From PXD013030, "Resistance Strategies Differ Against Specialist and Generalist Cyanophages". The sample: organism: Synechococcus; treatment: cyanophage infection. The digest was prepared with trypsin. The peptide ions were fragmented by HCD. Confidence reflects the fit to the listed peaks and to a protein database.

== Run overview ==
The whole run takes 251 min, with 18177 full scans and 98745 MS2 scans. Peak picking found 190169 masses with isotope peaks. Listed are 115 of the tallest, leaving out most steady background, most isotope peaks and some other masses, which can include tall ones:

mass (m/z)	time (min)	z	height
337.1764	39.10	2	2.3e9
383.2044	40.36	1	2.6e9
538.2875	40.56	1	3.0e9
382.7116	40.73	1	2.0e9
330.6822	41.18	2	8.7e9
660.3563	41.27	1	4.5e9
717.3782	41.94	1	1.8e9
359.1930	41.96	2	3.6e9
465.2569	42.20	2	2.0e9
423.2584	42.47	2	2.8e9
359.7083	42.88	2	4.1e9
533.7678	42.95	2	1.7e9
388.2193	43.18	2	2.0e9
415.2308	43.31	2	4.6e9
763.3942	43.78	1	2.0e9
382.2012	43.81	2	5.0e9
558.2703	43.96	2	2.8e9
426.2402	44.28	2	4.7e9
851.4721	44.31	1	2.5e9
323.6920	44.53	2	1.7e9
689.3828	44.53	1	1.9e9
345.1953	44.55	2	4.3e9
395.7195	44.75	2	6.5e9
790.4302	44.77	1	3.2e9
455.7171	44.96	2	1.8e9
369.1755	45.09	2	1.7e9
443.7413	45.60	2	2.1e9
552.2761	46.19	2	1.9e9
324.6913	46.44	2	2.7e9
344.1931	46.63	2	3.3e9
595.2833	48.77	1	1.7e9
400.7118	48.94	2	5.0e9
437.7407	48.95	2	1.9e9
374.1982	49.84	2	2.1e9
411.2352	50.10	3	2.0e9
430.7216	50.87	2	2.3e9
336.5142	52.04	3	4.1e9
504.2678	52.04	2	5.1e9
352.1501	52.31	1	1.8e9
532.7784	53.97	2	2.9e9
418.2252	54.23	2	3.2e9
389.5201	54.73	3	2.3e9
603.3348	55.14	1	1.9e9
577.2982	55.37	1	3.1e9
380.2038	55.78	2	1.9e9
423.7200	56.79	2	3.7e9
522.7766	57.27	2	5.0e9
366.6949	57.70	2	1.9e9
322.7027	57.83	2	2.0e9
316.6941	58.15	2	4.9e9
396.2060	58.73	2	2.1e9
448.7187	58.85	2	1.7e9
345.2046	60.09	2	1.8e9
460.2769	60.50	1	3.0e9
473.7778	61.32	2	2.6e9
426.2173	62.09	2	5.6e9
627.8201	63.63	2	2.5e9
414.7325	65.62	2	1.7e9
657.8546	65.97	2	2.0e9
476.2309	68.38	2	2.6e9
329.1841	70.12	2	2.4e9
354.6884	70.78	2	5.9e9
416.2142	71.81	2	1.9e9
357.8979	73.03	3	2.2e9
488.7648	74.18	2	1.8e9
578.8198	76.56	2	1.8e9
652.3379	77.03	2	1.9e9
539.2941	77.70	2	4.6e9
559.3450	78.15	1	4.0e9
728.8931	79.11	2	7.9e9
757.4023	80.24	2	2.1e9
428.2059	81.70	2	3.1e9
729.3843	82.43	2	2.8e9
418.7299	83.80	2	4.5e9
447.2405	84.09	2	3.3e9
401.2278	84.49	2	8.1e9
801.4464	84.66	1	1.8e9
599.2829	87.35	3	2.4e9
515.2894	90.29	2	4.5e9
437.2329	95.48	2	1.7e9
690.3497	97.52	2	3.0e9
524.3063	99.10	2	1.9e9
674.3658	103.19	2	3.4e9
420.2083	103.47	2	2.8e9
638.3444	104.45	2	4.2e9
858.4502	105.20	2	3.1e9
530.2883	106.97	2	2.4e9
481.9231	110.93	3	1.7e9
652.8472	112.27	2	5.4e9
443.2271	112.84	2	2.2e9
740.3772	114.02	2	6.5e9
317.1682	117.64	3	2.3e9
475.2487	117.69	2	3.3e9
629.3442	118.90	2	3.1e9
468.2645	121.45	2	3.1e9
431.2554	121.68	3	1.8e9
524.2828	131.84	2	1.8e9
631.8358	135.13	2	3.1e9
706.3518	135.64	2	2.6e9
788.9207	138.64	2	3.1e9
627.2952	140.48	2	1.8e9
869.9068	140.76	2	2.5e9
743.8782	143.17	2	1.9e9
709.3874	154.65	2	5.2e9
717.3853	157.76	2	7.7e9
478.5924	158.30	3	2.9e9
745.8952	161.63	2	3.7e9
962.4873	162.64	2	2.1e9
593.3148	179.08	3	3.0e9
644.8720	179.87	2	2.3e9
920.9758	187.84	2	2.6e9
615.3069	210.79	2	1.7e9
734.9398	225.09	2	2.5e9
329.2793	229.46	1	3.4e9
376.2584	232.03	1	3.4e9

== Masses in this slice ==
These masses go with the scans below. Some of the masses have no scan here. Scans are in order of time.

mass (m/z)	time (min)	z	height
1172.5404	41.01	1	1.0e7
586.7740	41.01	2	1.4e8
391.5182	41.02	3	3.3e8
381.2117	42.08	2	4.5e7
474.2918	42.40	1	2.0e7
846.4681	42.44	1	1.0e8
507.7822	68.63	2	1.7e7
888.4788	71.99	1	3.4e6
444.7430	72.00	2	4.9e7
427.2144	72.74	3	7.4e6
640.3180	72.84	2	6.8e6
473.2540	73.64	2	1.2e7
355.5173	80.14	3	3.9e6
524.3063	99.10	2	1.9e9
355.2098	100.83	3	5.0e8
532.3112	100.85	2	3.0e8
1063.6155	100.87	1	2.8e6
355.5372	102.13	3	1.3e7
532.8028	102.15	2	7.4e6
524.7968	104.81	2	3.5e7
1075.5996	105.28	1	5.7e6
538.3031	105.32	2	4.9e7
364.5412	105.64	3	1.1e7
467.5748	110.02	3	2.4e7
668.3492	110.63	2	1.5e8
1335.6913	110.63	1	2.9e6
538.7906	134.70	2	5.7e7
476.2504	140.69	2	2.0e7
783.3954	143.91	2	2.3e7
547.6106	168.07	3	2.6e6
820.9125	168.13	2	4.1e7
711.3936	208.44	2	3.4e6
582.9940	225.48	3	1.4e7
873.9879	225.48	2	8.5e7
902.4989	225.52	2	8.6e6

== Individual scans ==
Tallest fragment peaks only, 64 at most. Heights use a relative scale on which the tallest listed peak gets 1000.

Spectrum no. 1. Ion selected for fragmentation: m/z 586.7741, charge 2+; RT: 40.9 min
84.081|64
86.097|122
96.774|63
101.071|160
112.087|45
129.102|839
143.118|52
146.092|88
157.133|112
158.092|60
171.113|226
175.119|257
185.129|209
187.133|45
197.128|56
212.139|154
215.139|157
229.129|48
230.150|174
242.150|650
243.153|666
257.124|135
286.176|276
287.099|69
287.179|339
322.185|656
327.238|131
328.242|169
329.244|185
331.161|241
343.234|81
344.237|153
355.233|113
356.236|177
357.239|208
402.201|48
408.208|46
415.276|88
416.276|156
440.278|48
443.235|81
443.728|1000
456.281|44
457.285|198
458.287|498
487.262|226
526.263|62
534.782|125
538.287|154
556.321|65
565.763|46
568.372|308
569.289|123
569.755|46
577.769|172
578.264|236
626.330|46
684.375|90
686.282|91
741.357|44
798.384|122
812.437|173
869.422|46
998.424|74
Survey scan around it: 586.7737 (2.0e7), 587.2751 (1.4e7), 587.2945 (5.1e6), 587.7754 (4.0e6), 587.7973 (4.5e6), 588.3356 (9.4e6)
Sequence: GGGDAGDRPSGAR
Conf.: 90%
Other contenders: n/a
Peak assignments: 175.119 (y1 +R); 487.262 (y5); 322.185 (y6++ +R); 408.208 (y8++ +GD); 443.728 (y9++ +A); 287.099 (b4); 686.282 (b8); 998.424 (b12); 158.092 (y1-NH3); 229.129 (y2-NH3); 626.330 (y6-NH3); 741.357 (y7-NH3); 798.384 (y8-NH3); 869.422 (y9-NH3); 577.769 (precursor-H2O++); 578.264 (precursor-NH3++); 112.087 (Imm-R-NH3)

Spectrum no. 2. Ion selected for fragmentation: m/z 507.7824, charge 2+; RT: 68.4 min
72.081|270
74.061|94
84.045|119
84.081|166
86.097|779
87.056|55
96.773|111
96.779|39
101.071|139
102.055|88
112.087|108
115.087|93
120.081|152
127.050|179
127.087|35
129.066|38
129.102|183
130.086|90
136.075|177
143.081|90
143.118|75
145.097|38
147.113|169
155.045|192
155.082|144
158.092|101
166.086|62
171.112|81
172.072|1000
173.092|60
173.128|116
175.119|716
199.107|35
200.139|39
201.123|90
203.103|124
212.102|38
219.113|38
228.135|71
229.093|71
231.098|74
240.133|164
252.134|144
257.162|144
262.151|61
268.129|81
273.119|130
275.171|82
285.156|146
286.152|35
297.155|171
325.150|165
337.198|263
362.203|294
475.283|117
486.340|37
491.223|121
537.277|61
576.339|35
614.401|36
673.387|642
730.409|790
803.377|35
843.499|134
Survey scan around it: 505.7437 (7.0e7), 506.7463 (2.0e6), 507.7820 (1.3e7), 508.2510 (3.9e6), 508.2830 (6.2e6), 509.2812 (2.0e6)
Sequence: GNLGPTISQK
Conf.: 99%
Other contenders: n/a
Peak assignments: 147.113 (y1 +K); 275.171 (y2 +Q); 362.203 (y3 +S); 475.283 (y4 +I); 576.339 (y5 +T); 673.387 (y6 +P); 337.198 (y6++); 730.409 (y7 +G); 843.499 (y8 +L); 172.072 (b2 +GN); 285.156 (b3 +L); 129.102 (y1-H2O); 130.086 (y1-NH3); 155.045 (b2-NH3); 268.129 (b3-NH3); 325.150 (b4-NH3); 257.162 (a3); 127.087 (int GP-CO); 143.118 (int LG-CO); 155.082 (int GP); 171.112 (int LG); 173.128 (int IS-CO); 199.107 (int PT); 200.139 (int NL-CO); 201.123 (int IS); 228.135 (int NL); 74.061 (Imm-T); 84.045 (Imm-Q-NH3); 84.081 (Imm-K-NH3); 86.097 (Imm-L/I); 87.056 (Imm-N); 101.071 (Imm-Q)

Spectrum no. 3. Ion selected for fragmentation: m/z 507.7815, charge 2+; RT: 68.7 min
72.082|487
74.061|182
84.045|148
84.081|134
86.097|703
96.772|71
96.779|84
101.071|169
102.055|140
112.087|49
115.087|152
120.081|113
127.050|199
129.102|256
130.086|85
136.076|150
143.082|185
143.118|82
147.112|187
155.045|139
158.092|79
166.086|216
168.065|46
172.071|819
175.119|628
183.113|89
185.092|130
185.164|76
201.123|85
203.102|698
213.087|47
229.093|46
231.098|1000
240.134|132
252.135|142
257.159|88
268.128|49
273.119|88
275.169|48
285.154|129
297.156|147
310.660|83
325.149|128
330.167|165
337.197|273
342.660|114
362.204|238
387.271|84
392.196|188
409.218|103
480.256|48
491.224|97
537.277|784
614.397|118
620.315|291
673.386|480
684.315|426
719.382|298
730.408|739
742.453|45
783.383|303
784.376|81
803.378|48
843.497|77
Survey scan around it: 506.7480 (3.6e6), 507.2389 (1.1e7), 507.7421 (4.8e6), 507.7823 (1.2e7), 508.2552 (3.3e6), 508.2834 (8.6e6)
Same precursor as scan 2 and at about the same time. Shared peaks include scan 2's b3, y1, y2, y3, y6, y6++, y7 and y8.
Sequence: GNLGPTISQK
Conf.: 99%
Other contenders: n/a
Peak assignments: 147.112 (y1 +K); 275.169 (y2 +Q); 362.204 (y3 +S); 673.386 (y6 +PTI); 337.197 (y6++); 730.408 (y7 +G); 843.497 (y8 +L); 172.071 (b2 +GN); 285.154 (b3 +L); 129.102 (y1-H2O); 130.086 (y1-NH3); 155.045 (b2-NH3); 268.128 (b3-NH3); 325.149 (b4-NH3); 257.159 (a3); 74.061 (Imm-T); 84.045 (Imm-Q-NH3); 84.081 (Imm-K-NH3); 86.097 (Imm-L/I); 101.071 (Imm-Q)

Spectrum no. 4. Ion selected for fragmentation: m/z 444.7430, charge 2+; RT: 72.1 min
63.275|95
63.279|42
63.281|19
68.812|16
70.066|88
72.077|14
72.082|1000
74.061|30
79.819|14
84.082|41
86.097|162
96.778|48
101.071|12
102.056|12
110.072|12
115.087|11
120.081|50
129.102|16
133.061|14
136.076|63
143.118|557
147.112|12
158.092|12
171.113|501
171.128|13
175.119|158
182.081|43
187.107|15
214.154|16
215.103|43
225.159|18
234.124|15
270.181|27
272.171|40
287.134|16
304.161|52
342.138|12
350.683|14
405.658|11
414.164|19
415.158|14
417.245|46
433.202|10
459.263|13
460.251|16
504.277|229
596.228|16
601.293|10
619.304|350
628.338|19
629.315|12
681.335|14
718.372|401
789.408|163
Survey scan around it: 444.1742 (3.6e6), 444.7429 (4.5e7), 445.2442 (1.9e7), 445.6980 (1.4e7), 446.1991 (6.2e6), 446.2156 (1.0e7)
Sequence: VAVDSIER
Conf.: 99%
Other contenders: n/a
Peak assignments: 175.119 (y1 +R); 304.161 (y2 +E); 417.245 (y3 +I); 504.277 (y4 +S); 619.304 (y5 +D); 718.372 (y6 +V); 789.408 (y7 +A); 171.113 (b2 +VA); 270.181 (b3 +V); 158.092 (y1-NH3); 287.134 (y2-NH3); 601.293 (y5-H2O); 350.683 (y6-H2O++); 143.118 (a2); 187.107 (int VD-CO); 215.103 (int VD); 72.082 (Imm-V); 86.097 (Imm-L/I); 102.056 (Imm-E)

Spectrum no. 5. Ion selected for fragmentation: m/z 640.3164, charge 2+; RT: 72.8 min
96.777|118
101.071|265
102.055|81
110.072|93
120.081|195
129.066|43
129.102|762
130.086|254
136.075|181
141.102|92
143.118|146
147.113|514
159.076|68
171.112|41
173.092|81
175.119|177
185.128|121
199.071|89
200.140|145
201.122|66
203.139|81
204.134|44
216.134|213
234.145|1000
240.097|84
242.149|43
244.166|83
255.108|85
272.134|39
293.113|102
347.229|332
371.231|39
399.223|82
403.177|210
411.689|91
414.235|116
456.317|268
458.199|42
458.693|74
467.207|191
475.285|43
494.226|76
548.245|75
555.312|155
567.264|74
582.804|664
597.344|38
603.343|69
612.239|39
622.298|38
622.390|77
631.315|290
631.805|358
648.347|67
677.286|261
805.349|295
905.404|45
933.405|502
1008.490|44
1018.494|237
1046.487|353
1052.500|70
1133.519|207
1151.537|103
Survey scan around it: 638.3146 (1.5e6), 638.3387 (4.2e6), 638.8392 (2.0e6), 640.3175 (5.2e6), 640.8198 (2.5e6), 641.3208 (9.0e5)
Sequence: DREFEQQLSK
Conf.: 99%
Other contenders: n/a
Peak assignments: 147.113 (y1 +K); 234.145 (y2 +S); 347.229 (y3 +L); 475.285 (y4 +Q); 603.343 (y5 +Q); 1008.490 (y8 +EFE); 582.804 (y9++ +R); 272.134 (b2 +DR); 548.245 (b4 +EF); 677.286 (b5 +E); 805.349 (b6 +Q); 403.177 (b6++); 933.405 (b7 +Q); 467.207 (b7++); 1046.487 (b8 +L); 1133.519 (b9 +S); 567.264 (b9++); 129.102 (y1-H2O); 130.086 (y1-NH3); 216.134 (y2-H2O); 255.108 (b2-NH3); 458.199 (b7-H2O++); 458.693 (b7-NH3++); 905.404 (a7); 1018.494 (a8); 631.315 (precursor-H2O++); 631.805 (precursor-NH3++); 201.122 (int LS); 242.149 (int QL); 101.071 (Imm-Q); 102.055 (Imm-E); 120.081 (Imm-F)

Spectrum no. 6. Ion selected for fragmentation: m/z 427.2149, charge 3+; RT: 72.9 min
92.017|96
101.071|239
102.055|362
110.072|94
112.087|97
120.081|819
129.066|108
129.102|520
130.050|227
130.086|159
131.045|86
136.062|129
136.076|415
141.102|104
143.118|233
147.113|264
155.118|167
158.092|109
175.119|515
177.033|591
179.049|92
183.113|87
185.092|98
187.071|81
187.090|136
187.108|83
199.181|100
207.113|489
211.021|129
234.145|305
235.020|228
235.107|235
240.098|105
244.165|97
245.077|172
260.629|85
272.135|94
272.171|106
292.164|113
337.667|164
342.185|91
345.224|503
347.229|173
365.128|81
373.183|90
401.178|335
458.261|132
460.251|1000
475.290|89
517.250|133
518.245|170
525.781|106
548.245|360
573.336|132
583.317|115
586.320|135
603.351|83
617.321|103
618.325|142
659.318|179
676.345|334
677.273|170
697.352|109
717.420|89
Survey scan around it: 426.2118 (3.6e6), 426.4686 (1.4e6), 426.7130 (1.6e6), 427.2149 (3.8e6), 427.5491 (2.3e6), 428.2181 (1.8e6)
The same neutral mass as scan 5, in a different charge state and at about the same time. Shared peaks include scan 5's b2, b4, y1, y2, y3, y4 and y5.
Sequence: DREFEQQLSK
Conf.: 99%
Other contenders: n/a
Peak assignments: 147.113 (y1 +K); 234.145 (y2 +S); 347.229 (y3 +L); 475.290 (y4 +Q); 603.351 (y5 +Q); 272.135 (b2 +DR); 401.178 (b3 +E); 548.245 (b4 +F); 129.102 (y1-H2O); 130.086 (y1-NH3); 458.261 (y4-NH3); 586.320 (y5-NH3); 373.183 (a3); 101.071 (Imm-Q); 102.055 (Imm-E); 112.087 (Imm-R-NH3); 120.081 (Imm-F)

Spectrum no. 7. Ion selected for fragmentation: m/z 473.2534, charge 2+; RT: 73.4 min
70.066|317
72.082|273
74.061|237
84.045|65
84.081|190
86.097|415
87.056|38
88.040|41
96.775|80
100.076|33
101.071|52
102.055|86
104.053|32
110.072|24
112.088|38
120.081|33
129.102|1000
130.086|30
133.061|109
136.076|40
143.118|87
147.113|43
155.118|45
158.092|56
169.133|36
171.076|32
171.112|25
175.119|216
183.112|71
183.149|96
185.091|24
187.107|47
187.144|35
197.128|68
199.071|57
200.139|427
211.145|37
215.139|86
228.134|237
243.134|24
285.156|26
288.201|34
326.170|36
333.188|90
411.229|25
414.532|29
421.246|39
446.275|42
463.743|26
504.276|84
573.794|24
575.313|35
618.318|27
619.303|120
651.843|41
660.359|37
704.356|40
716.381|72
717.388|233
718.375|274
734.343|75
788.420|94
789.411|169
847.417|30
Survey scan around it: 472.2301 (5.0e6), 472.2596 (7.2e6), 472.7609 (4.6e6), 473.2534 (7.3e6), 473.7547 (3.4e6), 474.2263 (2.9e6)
Compared with scan 4, the neutral mass is about 57.02 Da heavier. Recurring here: that scan's y1, y4, y5, y6 and y7. Moved by the same mass: scan 4's b2 to 228.134.
Sequence: [Carbamidomethyl]-VAVDSIER
Conf.: 85%
Other contenders: n/a
Peak assignments: 175.119 (y1 +R); 504.276 (y4 +SIE); 619.303 (y5 +D); 718.375 (y6 +V); 789.411 (y7 +A); 228.134 (b2 +[Carbamidomethyl]-VA); 158.092 (y1-NH3); 129.102 (a1); 200.139 (a2); 143.118 (int AV-CO); 171.112 (int AV); 215.139 (int IE-CO); 243.134 (int IE); 72.082 (Imm-V); 84.045 (Imm-E-H2O); 86.097 (Imm-L/I); 88.040 (Imm-D); 102.055 (Imm-E); 112.088 (Imm-R-NH3)

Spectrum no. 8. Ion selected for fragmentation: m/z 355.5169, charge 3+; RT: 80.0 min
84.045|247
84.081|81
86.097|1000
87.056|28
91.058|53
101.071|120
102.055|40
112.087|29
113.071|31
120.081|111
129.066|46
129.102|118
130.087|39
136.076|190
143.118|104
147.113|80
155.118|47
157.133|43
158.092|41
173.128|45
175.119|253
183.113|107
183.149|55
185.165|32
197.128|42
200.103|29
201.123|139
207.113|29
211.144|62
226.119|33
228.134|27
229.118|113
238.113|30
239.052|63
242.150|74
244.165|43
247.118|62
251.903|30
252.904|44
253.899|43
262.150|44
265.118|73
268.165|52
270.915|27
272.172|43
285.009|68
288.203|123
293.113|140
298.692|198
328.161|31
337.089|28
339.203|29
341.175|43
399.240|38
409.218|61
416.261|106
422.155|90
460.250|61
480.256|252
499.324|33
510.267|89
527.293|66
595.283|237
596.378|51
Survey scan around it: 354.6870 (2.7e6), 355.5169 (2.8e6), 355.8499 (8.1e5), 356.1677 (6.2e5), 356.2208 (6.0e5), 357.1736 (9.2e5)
Sequence: YEEVQQLR
Conf.: 98%
Other contenders: n/a
Peak assignments: 175.119 (y1 +R); 288.203 (y2 +L); 416.261 (y3 +Q); 293.113 (b2 +YE); 422.155 (b3 +E); 158.092 (y1-NH3); 527.293 (y4-NH3); 265.118 (a2); 84.045 (Imm-E-H2O); 86.097 (Imm-L/I); 101.071 (Imm-Q); 102.055 (Imm-E); 112.087 (Imm-R-NH3); 136.076 (Imm-Y)

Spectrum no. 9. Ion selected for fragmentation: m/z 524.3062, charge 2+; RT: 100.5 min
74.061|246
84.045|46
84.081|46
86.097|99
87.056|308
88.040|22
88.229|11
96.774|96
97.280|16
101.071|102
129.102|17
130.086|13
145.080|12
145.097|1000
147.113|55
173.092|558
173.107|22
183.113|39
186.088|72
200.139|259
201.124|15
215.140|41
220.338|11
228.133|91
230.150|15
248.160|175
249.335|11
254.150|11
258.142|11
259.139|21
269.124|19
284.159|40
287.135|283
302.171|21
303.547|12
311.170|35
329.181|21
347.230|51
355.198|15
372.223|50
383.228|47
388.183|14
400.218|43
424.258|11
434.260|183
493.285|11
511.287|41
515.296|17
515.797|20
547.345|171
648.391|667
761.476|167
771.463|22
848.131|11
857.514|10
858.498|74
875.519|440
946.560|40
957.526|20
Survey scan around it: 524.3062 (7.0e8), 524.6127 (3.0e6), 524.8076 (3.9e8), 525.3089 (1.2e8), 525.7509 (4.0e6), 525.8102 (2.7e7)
Sequence: TANITLSVTK
Conf.: 99%
Other contenders: n/a
Peak assignments: 147.113 (y1 +K); 248.160 (y2 +T); 347.230 (y3 +V); 434.260 (y4 +S); 547.345 (y5 +L); 648.391 (y6 +T); 761.476 (y7 +I); 875.519 (y8 +N); 946.560 (y9 +A); 173.092 (b2 +TA); 287.135 (b3 +N); 400.218 (b4 +I); 129.102 (y1-H2O); 130.086 (y1-NH3); 230.150 (y2-H2O); 857.514 (y8-H2O); 858.498 (y8-NH3); 269.124 (b3-H2O); 74.061 (a1); 145.097 (a2); 259.139 (a3); 372.223 (a4); 515.296 (precursor-H2O++); 515.797 (precursor-NH3++); 183.113 (int LS-H2O); 186.088 (int AN); 200.139 (int NI-CO); 201.124 (int LS); 215.140 (int IT); 228.133 (int NI); 284.159 (int TLS-H2O); 302.171 (int TLS); 311.170 (int NIT-H2O); 329.181 (int NIT); 84.081 (Imm-K-NH3); 86.097 (Imm-L/I); 87.056 (Imm-N)

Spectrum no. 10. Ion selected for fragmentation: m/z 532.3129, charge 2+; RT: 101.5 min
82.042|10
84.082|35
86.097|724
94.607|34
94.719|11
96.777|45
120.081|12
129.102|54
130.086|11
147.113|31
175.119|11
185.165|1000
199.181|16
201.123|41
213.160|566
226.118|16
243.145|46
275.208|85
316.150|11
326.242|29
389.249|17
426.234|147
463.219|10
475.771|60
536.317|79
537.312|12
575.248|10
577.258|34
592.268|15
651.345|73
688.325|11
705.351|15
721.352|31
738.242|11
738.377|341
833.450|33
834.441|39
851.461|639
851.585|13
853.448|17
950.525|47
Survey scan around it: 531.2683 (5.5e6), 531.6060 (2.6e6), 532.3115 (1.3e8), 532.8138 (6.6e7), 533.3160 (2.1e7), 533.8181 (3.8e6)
Sequence: LVLSDFNKK
Conf.: 99%
Other contenders: n/a
Peak assignments: 147.113 (y1 +K); 275.208 (y2 +K); 389.249 (y3 +N); 536.317 (y4 +F); 651.345 (y5 +D); 738.377 (y6 +S); 851.461 (y7 +L); 426.234 (y7++); 950.525 (y8 +V); 475.771 (y8++); 213.160 (b2 +LV); 326.242 (b3 +L); 129.102 (y1-H2O); 130.086 (y1-NH3); 721.352 (y6-NH3); 833.450 (y7-H2O); 834.441 (y7-NH3); 185.165 (a2); 201.123 (int LS); 243.145 (int NK); 316.150 (int LSD); 463.219 (int LSDF); 84.082 (Imm-K-NH3); 86.097 (Imm-L/I); 120.081 (Imm-F)

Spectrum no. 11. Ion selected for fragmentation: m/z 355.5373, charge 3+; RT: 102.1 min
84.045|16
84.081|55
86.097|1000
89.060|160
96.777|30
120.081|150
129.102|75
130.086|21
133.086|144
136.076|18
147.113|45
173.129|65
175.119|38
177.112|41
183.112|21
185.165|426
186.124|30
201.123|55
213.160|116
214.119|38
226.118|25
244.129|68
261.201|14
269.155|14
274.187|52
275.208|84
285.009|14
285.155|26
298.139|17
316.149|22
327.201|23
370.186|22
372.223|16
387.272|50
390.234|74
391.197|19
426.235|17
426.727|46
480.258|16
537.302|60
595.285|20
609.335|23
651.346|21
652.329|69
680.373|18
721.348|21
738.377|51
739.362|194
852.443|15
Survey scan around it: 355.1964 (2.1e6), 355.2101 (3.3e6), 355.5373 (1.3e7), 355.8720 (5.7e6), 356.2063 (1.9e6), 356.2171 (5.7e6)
Relative to scan 10, the neutral mass is about 0.98 Da heavier. Recurring here: that scan's b2, y1 and y2. Moved by the same mass: scan 10's y3 to 390.234, y4 to 537.302, y5 to 652.329, y6 to 739.362, y7 to 852.443.
Sequence: LVLSDFN[Deamidated]KK
Conf.: 99%
Other contenders: n/a
Peak assignments: 147.113 (y1 +K); 275.208 (y2 +K); 390.234 (y3 +N[Deamidated]); 537.302 (y4 +F); 269.155 (y4++); 652.329 (y5 +D); 739.362 (y6 +S); 370.186 (y6++); 852.443 (y7 +L); 426.727 (y7++); 213.160 (b2 +LV); 129.102 (y1-H2O); 130.086 (y1-NH3); 372.223 (y3-H2O); 721.348 (y6-H2O); 185.165 (a2); 173.129 (int LS-CO); 183.112 (int LS-H2O); 201.123 (int LS); 244.129 (int N[Deamidated]K); 298.139 (int LSD-H2O); 316.149 (int LSD); 391.197 (int FN[Deamidated]K); 84.081 (Imm-K-NH3); 86.097 (Imm-L/I); 120.081 (Imm-F)

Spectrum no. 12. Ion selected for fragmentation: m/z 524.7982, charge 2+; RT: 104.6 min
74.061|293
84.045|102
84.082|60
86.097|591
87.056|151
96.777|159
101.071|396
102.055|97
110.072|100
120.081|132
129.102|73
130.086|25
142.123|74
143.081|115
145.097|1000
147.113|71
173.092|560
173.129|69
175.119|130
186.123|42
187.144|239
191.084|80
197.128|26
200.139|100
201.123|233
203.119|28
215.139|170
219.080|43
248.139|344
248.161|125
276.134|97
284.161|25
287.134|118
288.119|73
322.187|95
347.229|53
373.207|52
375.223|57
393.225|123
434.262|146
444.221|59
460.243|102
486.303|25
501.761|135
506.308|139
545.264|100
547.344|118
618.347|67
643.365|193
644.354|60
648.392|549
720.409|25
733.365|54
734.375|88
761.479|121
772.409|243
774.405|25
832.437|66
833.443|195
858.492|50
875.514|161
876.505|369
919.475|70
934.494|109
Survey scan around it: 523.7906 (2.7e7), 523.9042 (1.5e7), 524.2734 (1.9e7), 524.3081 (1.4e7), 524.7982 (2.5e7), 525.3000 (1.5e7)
Relative to scan 9, the neutral mass is about 0.98 Da heavier. Recurring here: scan 9's b2, y1, y2, y3, y4, y5, y6 and y7. Shifted by that mass: scan 9's b3 to 288.119, y8 to 876.505.
Sequence: TAN[Deamidated]ITLSVTK
Conf.: 99%
Other contenders: n/a
Peak assignments: 147.113 (y1 +K); 248.161 (y2 +T); 347.229 (y3 +V); 434.262 (y4 +S); 547.344 (y5 +L); 648.392 (y6 +T); 761.479 (y7 +I); 876.505 (y8 +N[Deamidated]); 173.092 (b2 +TA); 288.119 (b3 +N[Deamidated]); 129.102 (y1-H2O); 130.086 (y1-NH3); 858.492 (y8-H2O); 74.061 (a1); 145.097 (a2); 173.129 (int LS-CO); 187.144 (int IT-CO); 197.128 (int IT-H2O); 201.123 (int LS); 215.139 (int IT); 84.082 (Imm-K-NH3); 86.097 (Imm-L/I)

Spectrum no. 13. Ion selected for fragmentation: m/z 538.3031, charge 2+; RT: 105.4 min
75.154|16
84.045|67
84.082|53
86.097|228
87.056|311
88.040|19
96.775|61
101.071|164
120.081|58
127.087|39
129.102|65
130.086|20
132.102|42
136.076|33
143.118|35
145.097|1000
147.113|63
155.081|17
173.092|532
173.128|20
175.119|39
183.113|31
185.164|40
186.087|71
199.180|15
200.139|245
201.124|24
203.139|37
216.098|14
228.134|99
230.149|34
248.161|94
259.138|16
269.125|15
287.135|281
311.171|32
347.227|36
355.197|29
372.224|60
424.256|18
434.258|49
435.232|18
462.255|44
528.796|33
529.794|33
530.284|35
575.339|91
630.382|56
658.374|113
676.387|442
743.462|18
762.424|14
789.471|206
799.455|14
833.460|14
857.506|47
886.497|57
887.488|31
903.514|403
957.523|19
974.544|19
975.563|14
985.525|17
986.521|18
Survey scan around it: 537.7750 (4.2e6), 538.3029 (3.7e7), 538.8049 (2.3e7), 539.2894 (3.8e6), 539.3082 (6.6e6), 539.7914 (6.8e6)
Compared with scan 9, this peptide measures about 27.99 Da heavier. Recurring here: that scan's b2, b3, y1, y2 and y3. Moved by the same mass: scan 9's y4 to 462.255, y5 to 575.339, y6 to 676.387, y7 to 789.471, y8 to 903.514.
Sequence: TANITLS[Formyl]VTK
Conf.: 90%
Other contenders: n/a
Peak assignments: 147.113 (y1 +K); 248.161 (y2 +T); 347.227 (y3 +V); 462.255 (y4 +S[Formyl]); 575.339 (y5 +L); 676.387 (y6 +T); 789.471 (y7 +I); 903.514 (y8 +N); 974.544 (y9 +A); 173.092 (b2 +TA); 287.135 (b3 +N); 129.102 (y1-H2O); 130.086 (y1-NH3); 230.149 (y2-H2O); 658.374 (y6-H2O); 957.523 (y9-NH3); 155.081 (b2-H2O); 269.125 (b3-H2O); 145.097 (a2); 259.138 (a3); 529.794 (precursor-NH3++); 173.128 (int VT-CO); 183.113 (int VT-H2O); 186.087 (int AN); 200.139 (int NI-CO); 201.124 (int VT); 228.134 (int NI); 84.082 (Imm-K-NH3); 86.097 (Imm-L/I); 87.056 (Imm-N)

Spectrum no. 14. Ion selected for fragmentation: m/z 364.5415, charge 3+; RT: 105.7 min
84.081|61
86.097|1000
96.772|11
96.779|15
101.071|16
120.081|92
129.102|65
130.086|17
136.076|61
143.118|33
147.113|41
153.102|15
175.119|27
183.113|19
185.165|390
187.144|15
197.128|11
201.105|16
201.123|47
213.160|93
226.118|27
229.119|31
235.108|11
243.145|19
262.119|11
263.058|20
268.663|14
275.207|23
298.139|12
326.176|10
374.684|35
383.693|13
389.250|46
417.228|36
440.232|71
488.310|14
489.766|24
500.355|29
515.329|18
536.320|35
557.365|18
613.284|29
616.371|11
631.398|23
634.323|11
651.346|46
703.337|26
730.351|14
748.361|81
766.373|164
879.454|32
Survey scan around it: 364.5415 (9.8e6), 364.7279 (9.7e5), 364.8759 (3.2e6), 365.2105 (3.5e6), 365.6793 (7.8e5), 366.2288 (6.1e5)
Relative to scan 10, this peptide measures about 27.99 Da heavier. Shared peaks include scan 10's b2, y1, y2, y3, y4 and y5. Moved by the same mass, divided by the ion's charge: scan 10's y6 to 766.373, y7 to 879.454, y7++ to 440.232, y8++ to 489.766.
Sequence: LVLS[Formyl]DFNKK
Conf.: 90%
Other contenders: n/a
Peak assignments: 147.113 (y1 +K); 275.207 (y2 +K); 389.250 (y3 +N); 536.320 (y4 +F); 268.663 (y4++); 651.346 (y5 +D); 326.176 (y5++); 766.373 (y6 +S[Formyl]); 383.693 (y6++); 879.454 (y7 +L); 440.232 (y7++); 489.766 (y8++ +V); 213.160 (b2 +LV); 129.102 (y1-H2O); 130.086 (y1-NH3); 634.323 (y5-NH3); 748.361 (y6-H2O); 374.684 (y6-H2O++); 185.165 (a2); 201.123 (int LS[Formyl]-CO); 229.119 (int LS[Formyl]); 243.145 (int NK); 262.119 (int FN); 84.081 (Imm-K-NH3); 86.097 (Imm-L/I); 120.081 (Imm-F)

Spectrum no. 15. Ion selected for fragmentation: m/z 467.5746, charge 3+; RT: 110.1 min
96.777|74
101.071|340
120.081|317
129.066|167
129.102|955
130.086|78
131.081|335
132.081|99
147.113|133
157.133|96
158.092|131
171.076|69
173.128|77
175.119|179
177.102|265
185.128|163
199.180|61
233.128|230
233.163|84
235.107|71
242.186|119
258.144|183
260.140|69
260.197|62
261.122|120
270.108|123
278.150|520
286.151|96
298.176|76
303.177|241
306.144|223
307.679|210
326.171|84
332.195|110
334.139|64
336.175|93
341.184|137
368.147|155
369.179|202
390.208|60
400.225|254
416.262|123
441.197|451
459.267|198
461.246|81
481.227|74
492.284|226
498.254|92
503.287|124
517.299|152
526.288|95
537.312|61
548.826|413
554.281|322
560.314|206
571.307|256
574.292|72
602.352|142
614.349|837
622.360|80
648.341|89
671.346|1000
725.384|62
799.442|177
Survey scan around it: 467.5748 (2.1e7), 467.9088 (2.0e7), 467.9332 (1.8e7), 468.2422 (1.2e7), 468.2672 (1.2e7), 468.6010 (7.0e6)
Sequence: not identified

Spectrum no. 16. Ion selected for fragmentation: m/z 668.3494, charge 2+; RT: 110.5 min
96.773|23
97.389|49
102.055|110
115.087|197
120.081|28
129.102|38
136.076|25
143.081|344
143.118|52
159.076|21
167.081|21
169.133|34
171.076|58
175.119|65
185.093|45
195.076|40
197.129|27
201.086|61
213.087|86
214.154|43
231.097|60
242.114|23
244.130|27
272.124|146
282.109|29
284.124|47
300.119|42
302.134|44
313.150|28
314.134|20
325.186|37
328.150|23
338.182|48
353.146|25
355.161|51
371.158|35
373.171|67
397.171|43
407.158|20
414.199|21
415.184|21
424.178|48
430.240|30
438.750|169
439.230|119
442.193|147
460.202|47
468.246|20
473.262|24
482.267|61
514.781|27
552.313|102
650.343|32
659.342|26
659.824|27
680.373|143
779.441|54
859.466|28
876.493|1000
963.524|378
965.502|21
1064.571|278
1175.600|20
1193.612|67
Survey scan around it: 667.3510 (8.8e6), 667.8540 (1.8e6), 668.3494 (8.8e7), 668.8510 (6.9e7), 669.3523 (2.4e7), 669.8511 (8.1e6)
Sequence: AAETSPVQLTYR
Conf.: 99%
Other contenders: n/a
Peak assignments: 175.119 (y1 +R); 338.182 (y2 +Y); 439.230 (y3 +T); 552.313 (y4 +L); 680.373 (y5 +Q); 779.441 (y6 +V); 876.493 (y7 +P); 438.750 (y7++); 963.524 (y8 +S); 482.267 (y8++); 1064.571 (y9 +T); 1193.612 (y10 +E); 143.081 (b2 +AA); 272.124 (b3 +E); 373.171 (b4 +T); 460.202 (b5 +S); 859.466 (y7-NH3); 430.240 (y7-NH3++); 473.262 (y8-H2O++); 1175.600 (y10-H2O); 355.161 (b4-H2O); 442.193 (b5-H2O); 115.087 (a2); 244.130 (a3); 659.342 (precursor-H2O++); 167.081 (int SP-H2O); 169.133 (int PV-CO); 185.093 (int SP); 197.129 (int PV); 201.086 (int AE); 213.087 (int ET-H2O); 231.097 (int ET); 284.124 (int AET-H2O); 302.134 (int AET); 325.186 (int PVQ); 415.184 (int ETSP); 102.055 (Imm-E); 136.076 (Imm-Y)

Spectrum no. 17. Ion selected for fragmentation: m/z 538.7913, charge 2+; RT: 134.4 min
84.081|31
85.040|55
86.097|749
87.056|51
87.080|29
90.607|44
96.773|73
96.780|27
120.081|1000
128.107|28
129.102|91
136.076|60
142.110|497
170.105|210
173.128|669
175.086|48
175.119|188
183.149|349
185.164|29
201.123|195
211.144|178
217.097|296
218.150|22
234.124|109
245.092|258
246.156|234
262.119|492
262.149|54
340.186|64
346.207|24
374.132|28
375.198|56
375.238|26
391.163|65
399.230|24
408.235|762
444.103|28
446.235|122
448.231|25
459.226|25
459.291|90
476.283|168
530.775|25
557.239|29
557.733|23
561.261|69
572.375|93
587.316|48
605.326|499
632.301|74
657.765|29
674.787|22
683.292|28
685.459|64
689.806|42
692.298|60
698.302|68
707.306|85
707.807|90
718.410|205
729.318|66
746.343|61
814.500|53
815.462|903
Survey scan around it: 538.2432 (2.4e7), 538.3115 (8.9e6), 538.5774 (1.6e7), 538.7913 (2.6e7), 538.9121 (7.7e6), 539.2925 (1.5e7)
Sequence: FNPIETISR
Conf.: 99%
Other contenders: n/a
Peak assignments: 175.119 (y1 +R); 262.149 (y2 +S); 375.238 (y3 +I); 476.283 (y4 +T); 605.326 (y5 +E); 718.410 (y6 +I); 815.462 (y7 +P); 408.235 (y7++); 262.119 (b2 +FN); 587.316 (y5-H2O); 399.230 (y7-H2O++); 245.092 (b2-NH3); 234.124 (a2); 173.128 (int IS-CO); 183.149 (int PI-CO); 201.123 (int IS); 211.144 (int PI); 340.186 (int PIE); 86.097 (Imm-L/I); 87.056 (Imm-N); 120.081 (Imm-F)

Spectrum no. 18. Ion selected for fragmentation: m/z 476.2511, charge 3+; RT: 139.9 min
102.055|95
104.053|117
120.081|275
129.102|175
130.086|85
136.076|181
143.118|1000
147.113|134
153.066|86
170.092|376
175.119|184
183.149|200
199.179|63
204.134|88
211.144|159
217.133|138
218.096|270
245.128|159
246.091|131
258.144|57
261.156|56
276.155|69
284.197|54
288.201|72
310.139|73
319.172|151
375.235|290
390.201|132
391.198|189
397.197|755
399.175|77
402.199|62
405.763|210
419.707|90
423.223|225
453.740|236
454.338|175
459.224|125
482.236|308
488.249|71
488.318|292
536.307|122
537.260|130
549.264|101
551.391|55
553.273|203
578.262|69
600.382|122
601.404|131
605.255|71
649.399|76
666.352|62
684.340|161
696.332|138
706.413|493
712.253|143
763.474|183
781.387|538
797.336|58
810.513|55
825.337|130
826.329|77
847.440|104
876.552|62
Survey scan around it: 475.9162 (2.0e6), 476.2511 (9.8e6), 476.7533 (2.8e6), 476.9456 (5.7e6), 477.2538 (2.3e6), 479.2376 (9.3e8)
Sequence: SDAHEDGLLISLR isolated at M+1
Conf.: 90%
Other contenders: n/a
Peak assignments: 175.119 (y1 +R); 288.201 (y2 +L); 375.235 (y3 +S); 488.318 (y4 +I); 601.404 (y5 +L); 712.253 (b7); 825.337 (b8 +L); 797.336 (a8); 102.055 (Imm-E)

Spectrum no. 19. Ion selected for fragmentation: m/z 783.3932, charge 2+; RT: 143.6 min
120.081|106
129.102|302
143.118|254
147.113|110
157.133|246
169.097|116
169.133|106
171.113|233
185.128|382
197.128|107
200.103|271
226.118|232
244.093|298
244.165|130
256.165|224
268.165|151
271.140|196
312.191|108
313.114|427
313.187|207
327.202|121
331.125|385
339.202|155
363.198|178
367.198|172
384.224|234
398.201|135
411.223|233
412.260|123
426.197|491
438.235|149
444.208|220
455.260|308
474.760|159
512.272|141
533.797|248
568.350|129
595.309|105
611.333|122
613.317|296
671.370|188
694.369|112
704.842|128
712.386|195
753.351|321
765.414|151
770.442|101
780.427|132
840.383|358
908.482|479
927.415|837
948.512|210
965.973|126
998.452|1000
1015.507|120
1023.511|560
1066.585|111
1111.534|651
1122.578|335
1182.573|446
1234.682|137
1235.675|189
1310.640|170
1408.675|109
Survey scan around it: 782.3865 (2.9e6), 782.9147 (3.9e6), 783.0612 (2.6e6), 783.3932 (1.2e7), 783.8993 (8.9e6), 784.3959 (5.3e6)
Sequence: ALAQALASSGFADTSR
Conf.: 90%
Other contenders: n/a
Peak assignments: 363.198 (y3 +TSR); 753.351 (y7); 840.383 (y8 +S); 927.415 (y9 +S); 998.452 (y10 +A); 1111.534 (y11 +L); 1182.573 (y12 +A); 1310.640 (y13 +Q); 185.128 (b2 +AL); 256.165 (b3 +A); 384.224 (b4 +Q); 455.260 (b5 +A); 568.350 (b6 +L); 367.198 (b4-NH3); 438.235 (b5-NH3); 157.133 (a2); 271.140 (int AQA); 313.187 (int LAQ); 120.081 (Imm-F)

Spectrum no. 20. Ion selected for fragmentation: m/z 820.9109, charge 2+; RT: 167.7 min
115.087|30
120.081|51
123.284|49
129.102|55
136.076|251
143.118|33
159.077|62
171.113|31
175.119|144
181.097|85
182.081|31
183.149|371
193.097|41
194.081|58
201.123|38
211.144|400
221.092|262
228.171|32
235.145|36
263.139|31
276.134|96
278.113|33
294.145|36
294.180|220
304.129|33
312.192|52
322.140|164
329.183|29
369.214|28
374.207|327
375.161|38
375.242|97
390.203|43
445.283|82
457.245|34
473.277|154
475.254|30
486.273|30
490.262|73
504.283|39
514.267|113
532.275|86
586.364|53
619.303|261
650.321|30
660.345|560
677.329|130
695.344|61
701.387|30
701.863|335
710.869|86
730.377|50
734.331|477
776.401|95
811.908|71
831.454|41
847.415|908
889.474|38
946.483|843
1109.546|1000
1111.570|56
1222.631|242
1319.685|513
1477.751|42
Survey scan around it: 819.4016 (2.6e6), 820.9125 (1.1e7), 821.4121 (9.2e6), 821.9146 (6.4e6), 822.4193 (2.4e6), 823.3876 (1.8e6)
Sequence: YGTPLYVLDEDTVR
Conf.: 99%
Other contenders: n/a
Peak assignments: 175.119 (y1 +R); 490.262 (y4 +DTV); 619.303 (y5 +E); 734.331 (y6 +D); 847.415 (y7 +L); 946.483 (y8 +V); 1109.546 (y9 +Y); 1222.631 (y10 +L); 1319.685 (y11 +P); 660.345 (y11++); 710.869 (y12++ +T); 1477.751 (y13 +G); 221.092 (b2 +YG); 322.140 (b3 +T); 532.275 (b5 +PL); 695.344 (b6 +Y); 701.863 (y12-H2O++); 730.377 (y13-H2O++); 304.129 (b3-H2O); 514.267 (b5-H2O); 677.329 (b6-H2O); 776.401 (b7-H2O); 889.474 (b8-H2O); 193.097 (a2); 294.145 (a3); 504.283 (a5); 811.908 (precursor-H2O++); 159.077 (int GT); 183.149 (int PL-CO); 201.123 (int TV); 211.144 (int PL); 235.145 (int YV-CO); 263.139 (int YV); 294.180 (int TPL-H2O); 312.192 (int TPL); 369.214 (int GTPL); 374.207 (int PLY); 473.277 (int PLYV); 475.254 (int TPLY); 701.387 (int PLYVLD); 136.076 (Imm-Y)

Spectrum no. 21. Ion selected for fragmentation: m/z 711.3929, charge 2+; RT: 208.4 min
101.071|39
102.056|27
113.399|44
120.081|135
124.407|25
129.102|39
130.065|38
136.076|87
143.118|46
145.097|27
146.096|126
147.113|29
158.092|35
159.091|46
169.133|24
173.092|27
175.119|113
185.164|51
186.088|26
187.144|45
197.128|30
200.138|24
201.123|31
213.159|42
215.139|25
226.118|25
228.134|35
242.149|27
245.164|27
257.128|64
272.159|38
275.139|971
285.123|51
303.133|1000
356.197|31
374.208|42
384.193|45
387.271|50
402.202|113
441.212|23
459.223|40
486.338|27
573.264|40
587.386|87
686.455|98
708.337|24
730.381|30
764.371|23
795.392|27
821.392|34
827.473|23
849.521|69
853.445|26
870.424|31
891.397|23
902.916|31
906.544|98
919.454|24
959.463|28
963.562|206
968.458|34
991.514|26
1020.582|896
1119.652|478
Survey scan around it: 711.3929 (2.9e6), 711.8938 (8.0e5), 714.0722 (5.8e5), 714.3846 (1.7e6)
Sequence: [Delta:H(2)C(2)]-EFVGGGYVTVLVR
Conf.: 80%
Other contenders: n/a
Peak assignments: 175.119 (y1 +R); 387.271 (y3 +LV); 486.338 (y4 +V); 587.386 (y5 +T); 686.455 (y6 +V); 849.521 (y7 +Y); 906.544 (y8 +G); 963.562 (y9 +G); 1020.582 (y10 +G); 1119.652 (y11 +V); 303.133 (b2 +[Delta:H(2)C(2)]-EF); 402.202 (b3 +V); 459.223 (b4 +G); 573.264 (b6 +GG); 158.092 (y1-NH3); 285.123 (b2-H2O); 384.193 (b3-H2O); 441.212 (b4-H2O); 275.139 (a2); 374.208 (a3); 185.164 (int VL-CO); 201.123 (int VT); 213.159 (int VL); 102.056 (Imm-E); 120.081 (Imm-F); 136.076 (Imm-Y)

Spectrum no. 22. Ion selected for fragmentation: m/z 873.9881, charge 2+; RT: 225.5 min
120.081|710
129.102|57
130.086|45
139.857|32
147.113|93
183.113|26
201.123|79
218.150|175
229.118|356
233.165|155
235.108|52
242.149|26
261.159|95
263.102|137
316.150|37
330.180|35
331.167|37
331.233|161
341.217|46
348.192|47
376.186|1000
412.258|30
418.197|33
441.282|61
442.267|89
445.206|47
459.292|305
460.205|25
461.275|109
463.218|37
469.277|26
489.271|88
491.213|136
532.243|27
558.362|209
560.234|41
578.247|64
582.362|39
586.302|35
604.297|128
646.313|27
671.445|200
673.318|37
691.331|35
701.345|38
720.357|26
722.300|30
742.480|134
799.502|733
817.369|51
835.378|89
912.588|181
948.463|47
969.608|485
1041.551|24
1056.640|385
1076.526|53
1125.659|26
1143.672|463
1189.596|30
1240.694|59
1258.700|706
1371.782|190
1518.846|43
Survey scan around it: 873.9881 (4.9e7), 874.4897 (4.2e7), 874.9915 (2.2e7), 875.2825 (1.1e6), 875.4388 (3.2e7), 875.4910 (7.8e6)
Sequence: IDFLDSSGLGALVQLAK
Conf.: 99%
Other contenders: n/a
Peak assignments: 147.113 (y1 +K); 218.150 (y2 +A); 331.233 (y3 +L); 459.292 (y4 +Q); 558.362 (y5 +V); 671.445 (y6 +L); 742.480 (y7 +A); 799.502 (y8 +G); 912.588 (y9 +L); 969.608 (y10 +G); 1056.640 (y11 +S); 1143.672 (y12 +S); 1258.700 (y13 +D); 1371.782 (y14 +L); 1518.846 (y15 +F); 229.118 (b2 +ID); 376.186 (b3 +F); 489.271 (b4 +L); 604.297 (b5 +D); 691.331 (b6 +S); 835.378 (b8 +SG); 948.463 (b9 +L); 1076.526 (b11 +GA); 129.102 (y1-H2O); 130.086 (y1-NH3); 441.282 (y4-H2O); 442.267 (y4-NH3); 1125.659 (y12-H2O); 1240.694 (y13-H2O); 673.318 (b6-H2O); 817.369 (b8-H2O); 201.123 (a2); 348.192 (a3); 461.275 (a4); 233.165 (int FL-CO); 235.108 (int DF-CO); 242.149 (int QL); 261.159 (int FL); 263.102 (int DF); 316.150 (int LDS); 341.217 (int LVQ); 412.258 (int ALVQ); 463.218 (int FLDS); 491.213 (int DFLD); 120.081 (Imm-F)

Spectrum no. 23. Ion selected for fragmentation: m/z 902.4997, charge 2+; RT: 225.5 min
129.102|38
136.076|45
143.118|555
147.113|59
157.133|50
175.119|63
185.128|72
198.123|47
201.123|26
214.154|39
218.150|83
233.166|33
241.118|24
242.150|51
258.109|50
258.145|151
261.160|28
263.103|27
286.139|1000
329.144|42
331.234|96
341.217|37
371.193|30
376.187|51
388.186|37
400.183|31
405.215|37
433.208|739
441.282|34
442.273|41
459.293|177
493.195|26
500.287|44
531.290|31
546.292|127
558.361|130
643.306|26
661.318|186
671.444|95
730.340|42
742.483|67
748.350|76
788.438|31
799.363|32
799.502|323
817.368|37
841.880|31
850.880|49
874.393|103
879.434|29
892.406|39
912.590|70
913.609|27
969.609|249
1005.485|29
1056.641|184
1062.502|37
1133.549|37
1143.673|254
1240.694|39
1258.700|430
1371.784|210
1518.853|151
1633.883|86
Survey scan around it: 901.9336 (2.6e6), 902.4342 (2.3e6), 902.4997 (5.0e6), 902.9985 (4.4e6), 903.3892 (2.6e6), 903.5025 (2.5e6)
Relative to scan 22, the neutral mass is about 57.02 Da heavier. The peaks in common include that scan's y8, y9, y10, y11, y12, y13, y14 and y15. Moved by the same mass: that scan's b2 to 286.139, b3 to 433.208, b4 to 546.292, b5 to 661.318, b6 to 748.350.
Sequence: [Carbamidomethyl]-IDFLDSSGLGALVQLAK
Conf.: 85%
Other contenders: n/a
Peak assignments: 147.113 (y1 +K); 218.150 (y2 +A); 331.234 (y3 +L); 459.293 (y4 +Q); 558.361 (y5 +V); 671.444 (y6 +L); 742.483 (y7 +A); 799.502 (y8 +G); 912.590 (y9 +L); 969.609 (y10 +G); 1056.641 (y11 +S); 1143.673 (y12 +S); 1258.700 (y13 +D); 1371.784 (y14 +L); 1518.853 (y15 +F); 1633.883 (y16 +D); 286.139 (b2 +[Carbamidomethyl]-ID); 433.208 (b3 +F); 546.292 (b4 +L); 661.318 (b5 +D); 748.350 (b6 +S); 892.406 (b8 +SG); 1005.485 (b9 +L); 1062.502 (b10 +G); 1133.549 (b11 +A); 129.102 (y1-H2O); 201.123 (y2-NH3); 441.282 (y4-H2O); 1240.694 (y13-H2O); 643.306 (b5-H2O); 730.340 (b6-H2O); 817.368 (b7-H2O); 874.393 (b8-H2O); 143.118 (a1); 258.145 (a2); 405.215 (a3); 157.133 (int AL-CO); 185.128 (int AL); 214.154 (int QL-CO); 233.166 (int FL-CO); 242.150 (int QL); 261.160 (int FL); 263.103 (int DF); 341.217 (int LVQ); 376.187 (int DFL)

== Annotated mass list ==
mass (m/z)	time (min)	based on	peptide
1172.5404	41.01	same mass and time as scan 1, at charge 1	GGGDAGDRPSGAR
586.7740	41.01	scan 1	GGGDAGDRPSGAR
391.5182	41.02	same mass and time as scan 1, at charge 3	GGGDAGDRPSGAR
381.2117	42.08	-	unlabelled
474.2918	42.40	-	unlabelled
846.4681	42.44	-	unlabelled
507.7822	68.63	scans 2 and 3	GNLGPTISQK
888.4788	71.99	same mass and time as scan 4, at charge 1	VAVDSIER
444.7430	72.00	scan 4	VAVDSIER
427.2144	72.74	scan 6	DREFEQQLSK
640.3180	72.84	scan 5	DREFEQQLSK
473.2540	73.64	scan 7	[Carbamidomethyl]-VAVDSIER
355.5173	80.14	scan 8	YEEVQQLR
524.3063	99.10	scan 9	TANITLSVTK
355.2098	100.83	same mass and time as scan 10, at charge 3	LVLSDFNKK
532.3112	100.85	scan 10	LVLSDFNKK
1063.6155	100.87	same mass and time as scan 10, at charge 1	LVLSDFNKK
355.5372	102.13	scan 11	LVLSDFN[Deamidated]KK
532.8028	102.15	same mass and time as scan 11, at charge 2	LVLSDFN[Deamidated]KK
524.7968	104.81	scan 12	TAN[Deamidated]ITLSVTK
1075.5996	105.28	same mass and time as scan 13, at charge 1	TANITLS[Formyl]VTK
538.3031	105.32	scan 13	TANITLS[Formyl]VTK
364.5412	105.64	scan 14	LVLS[Formyl]DFNKK
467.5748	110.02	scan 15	unlabelled
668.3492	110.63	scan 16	AAETSPVQLTYR
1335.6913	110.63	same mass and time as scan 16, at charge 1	AAETSPVQLTYR
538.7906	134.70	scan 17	FNPIETISR
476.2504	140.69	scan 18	SDAHEDGLLISLR isolated at M+1
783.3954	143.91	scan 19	ALAQALASSGFADTSR
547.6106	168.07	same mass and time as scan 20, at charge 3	YGTPLYVLDEDTVR
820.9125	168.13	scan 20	YGTPLYVLDEDTVR
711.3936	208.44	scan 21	[Delta:H(2)C(2)]-EFVGGGYVTVLVR (uncertain)
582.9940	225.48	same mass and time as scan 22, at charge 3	IDFLDSSGLGALVQLAK
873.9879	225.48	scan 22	IDFLDSSGLGALVQLAK
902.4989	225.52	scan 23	[Carbamidomethyl]-IDFLDSSGLGALVQLAK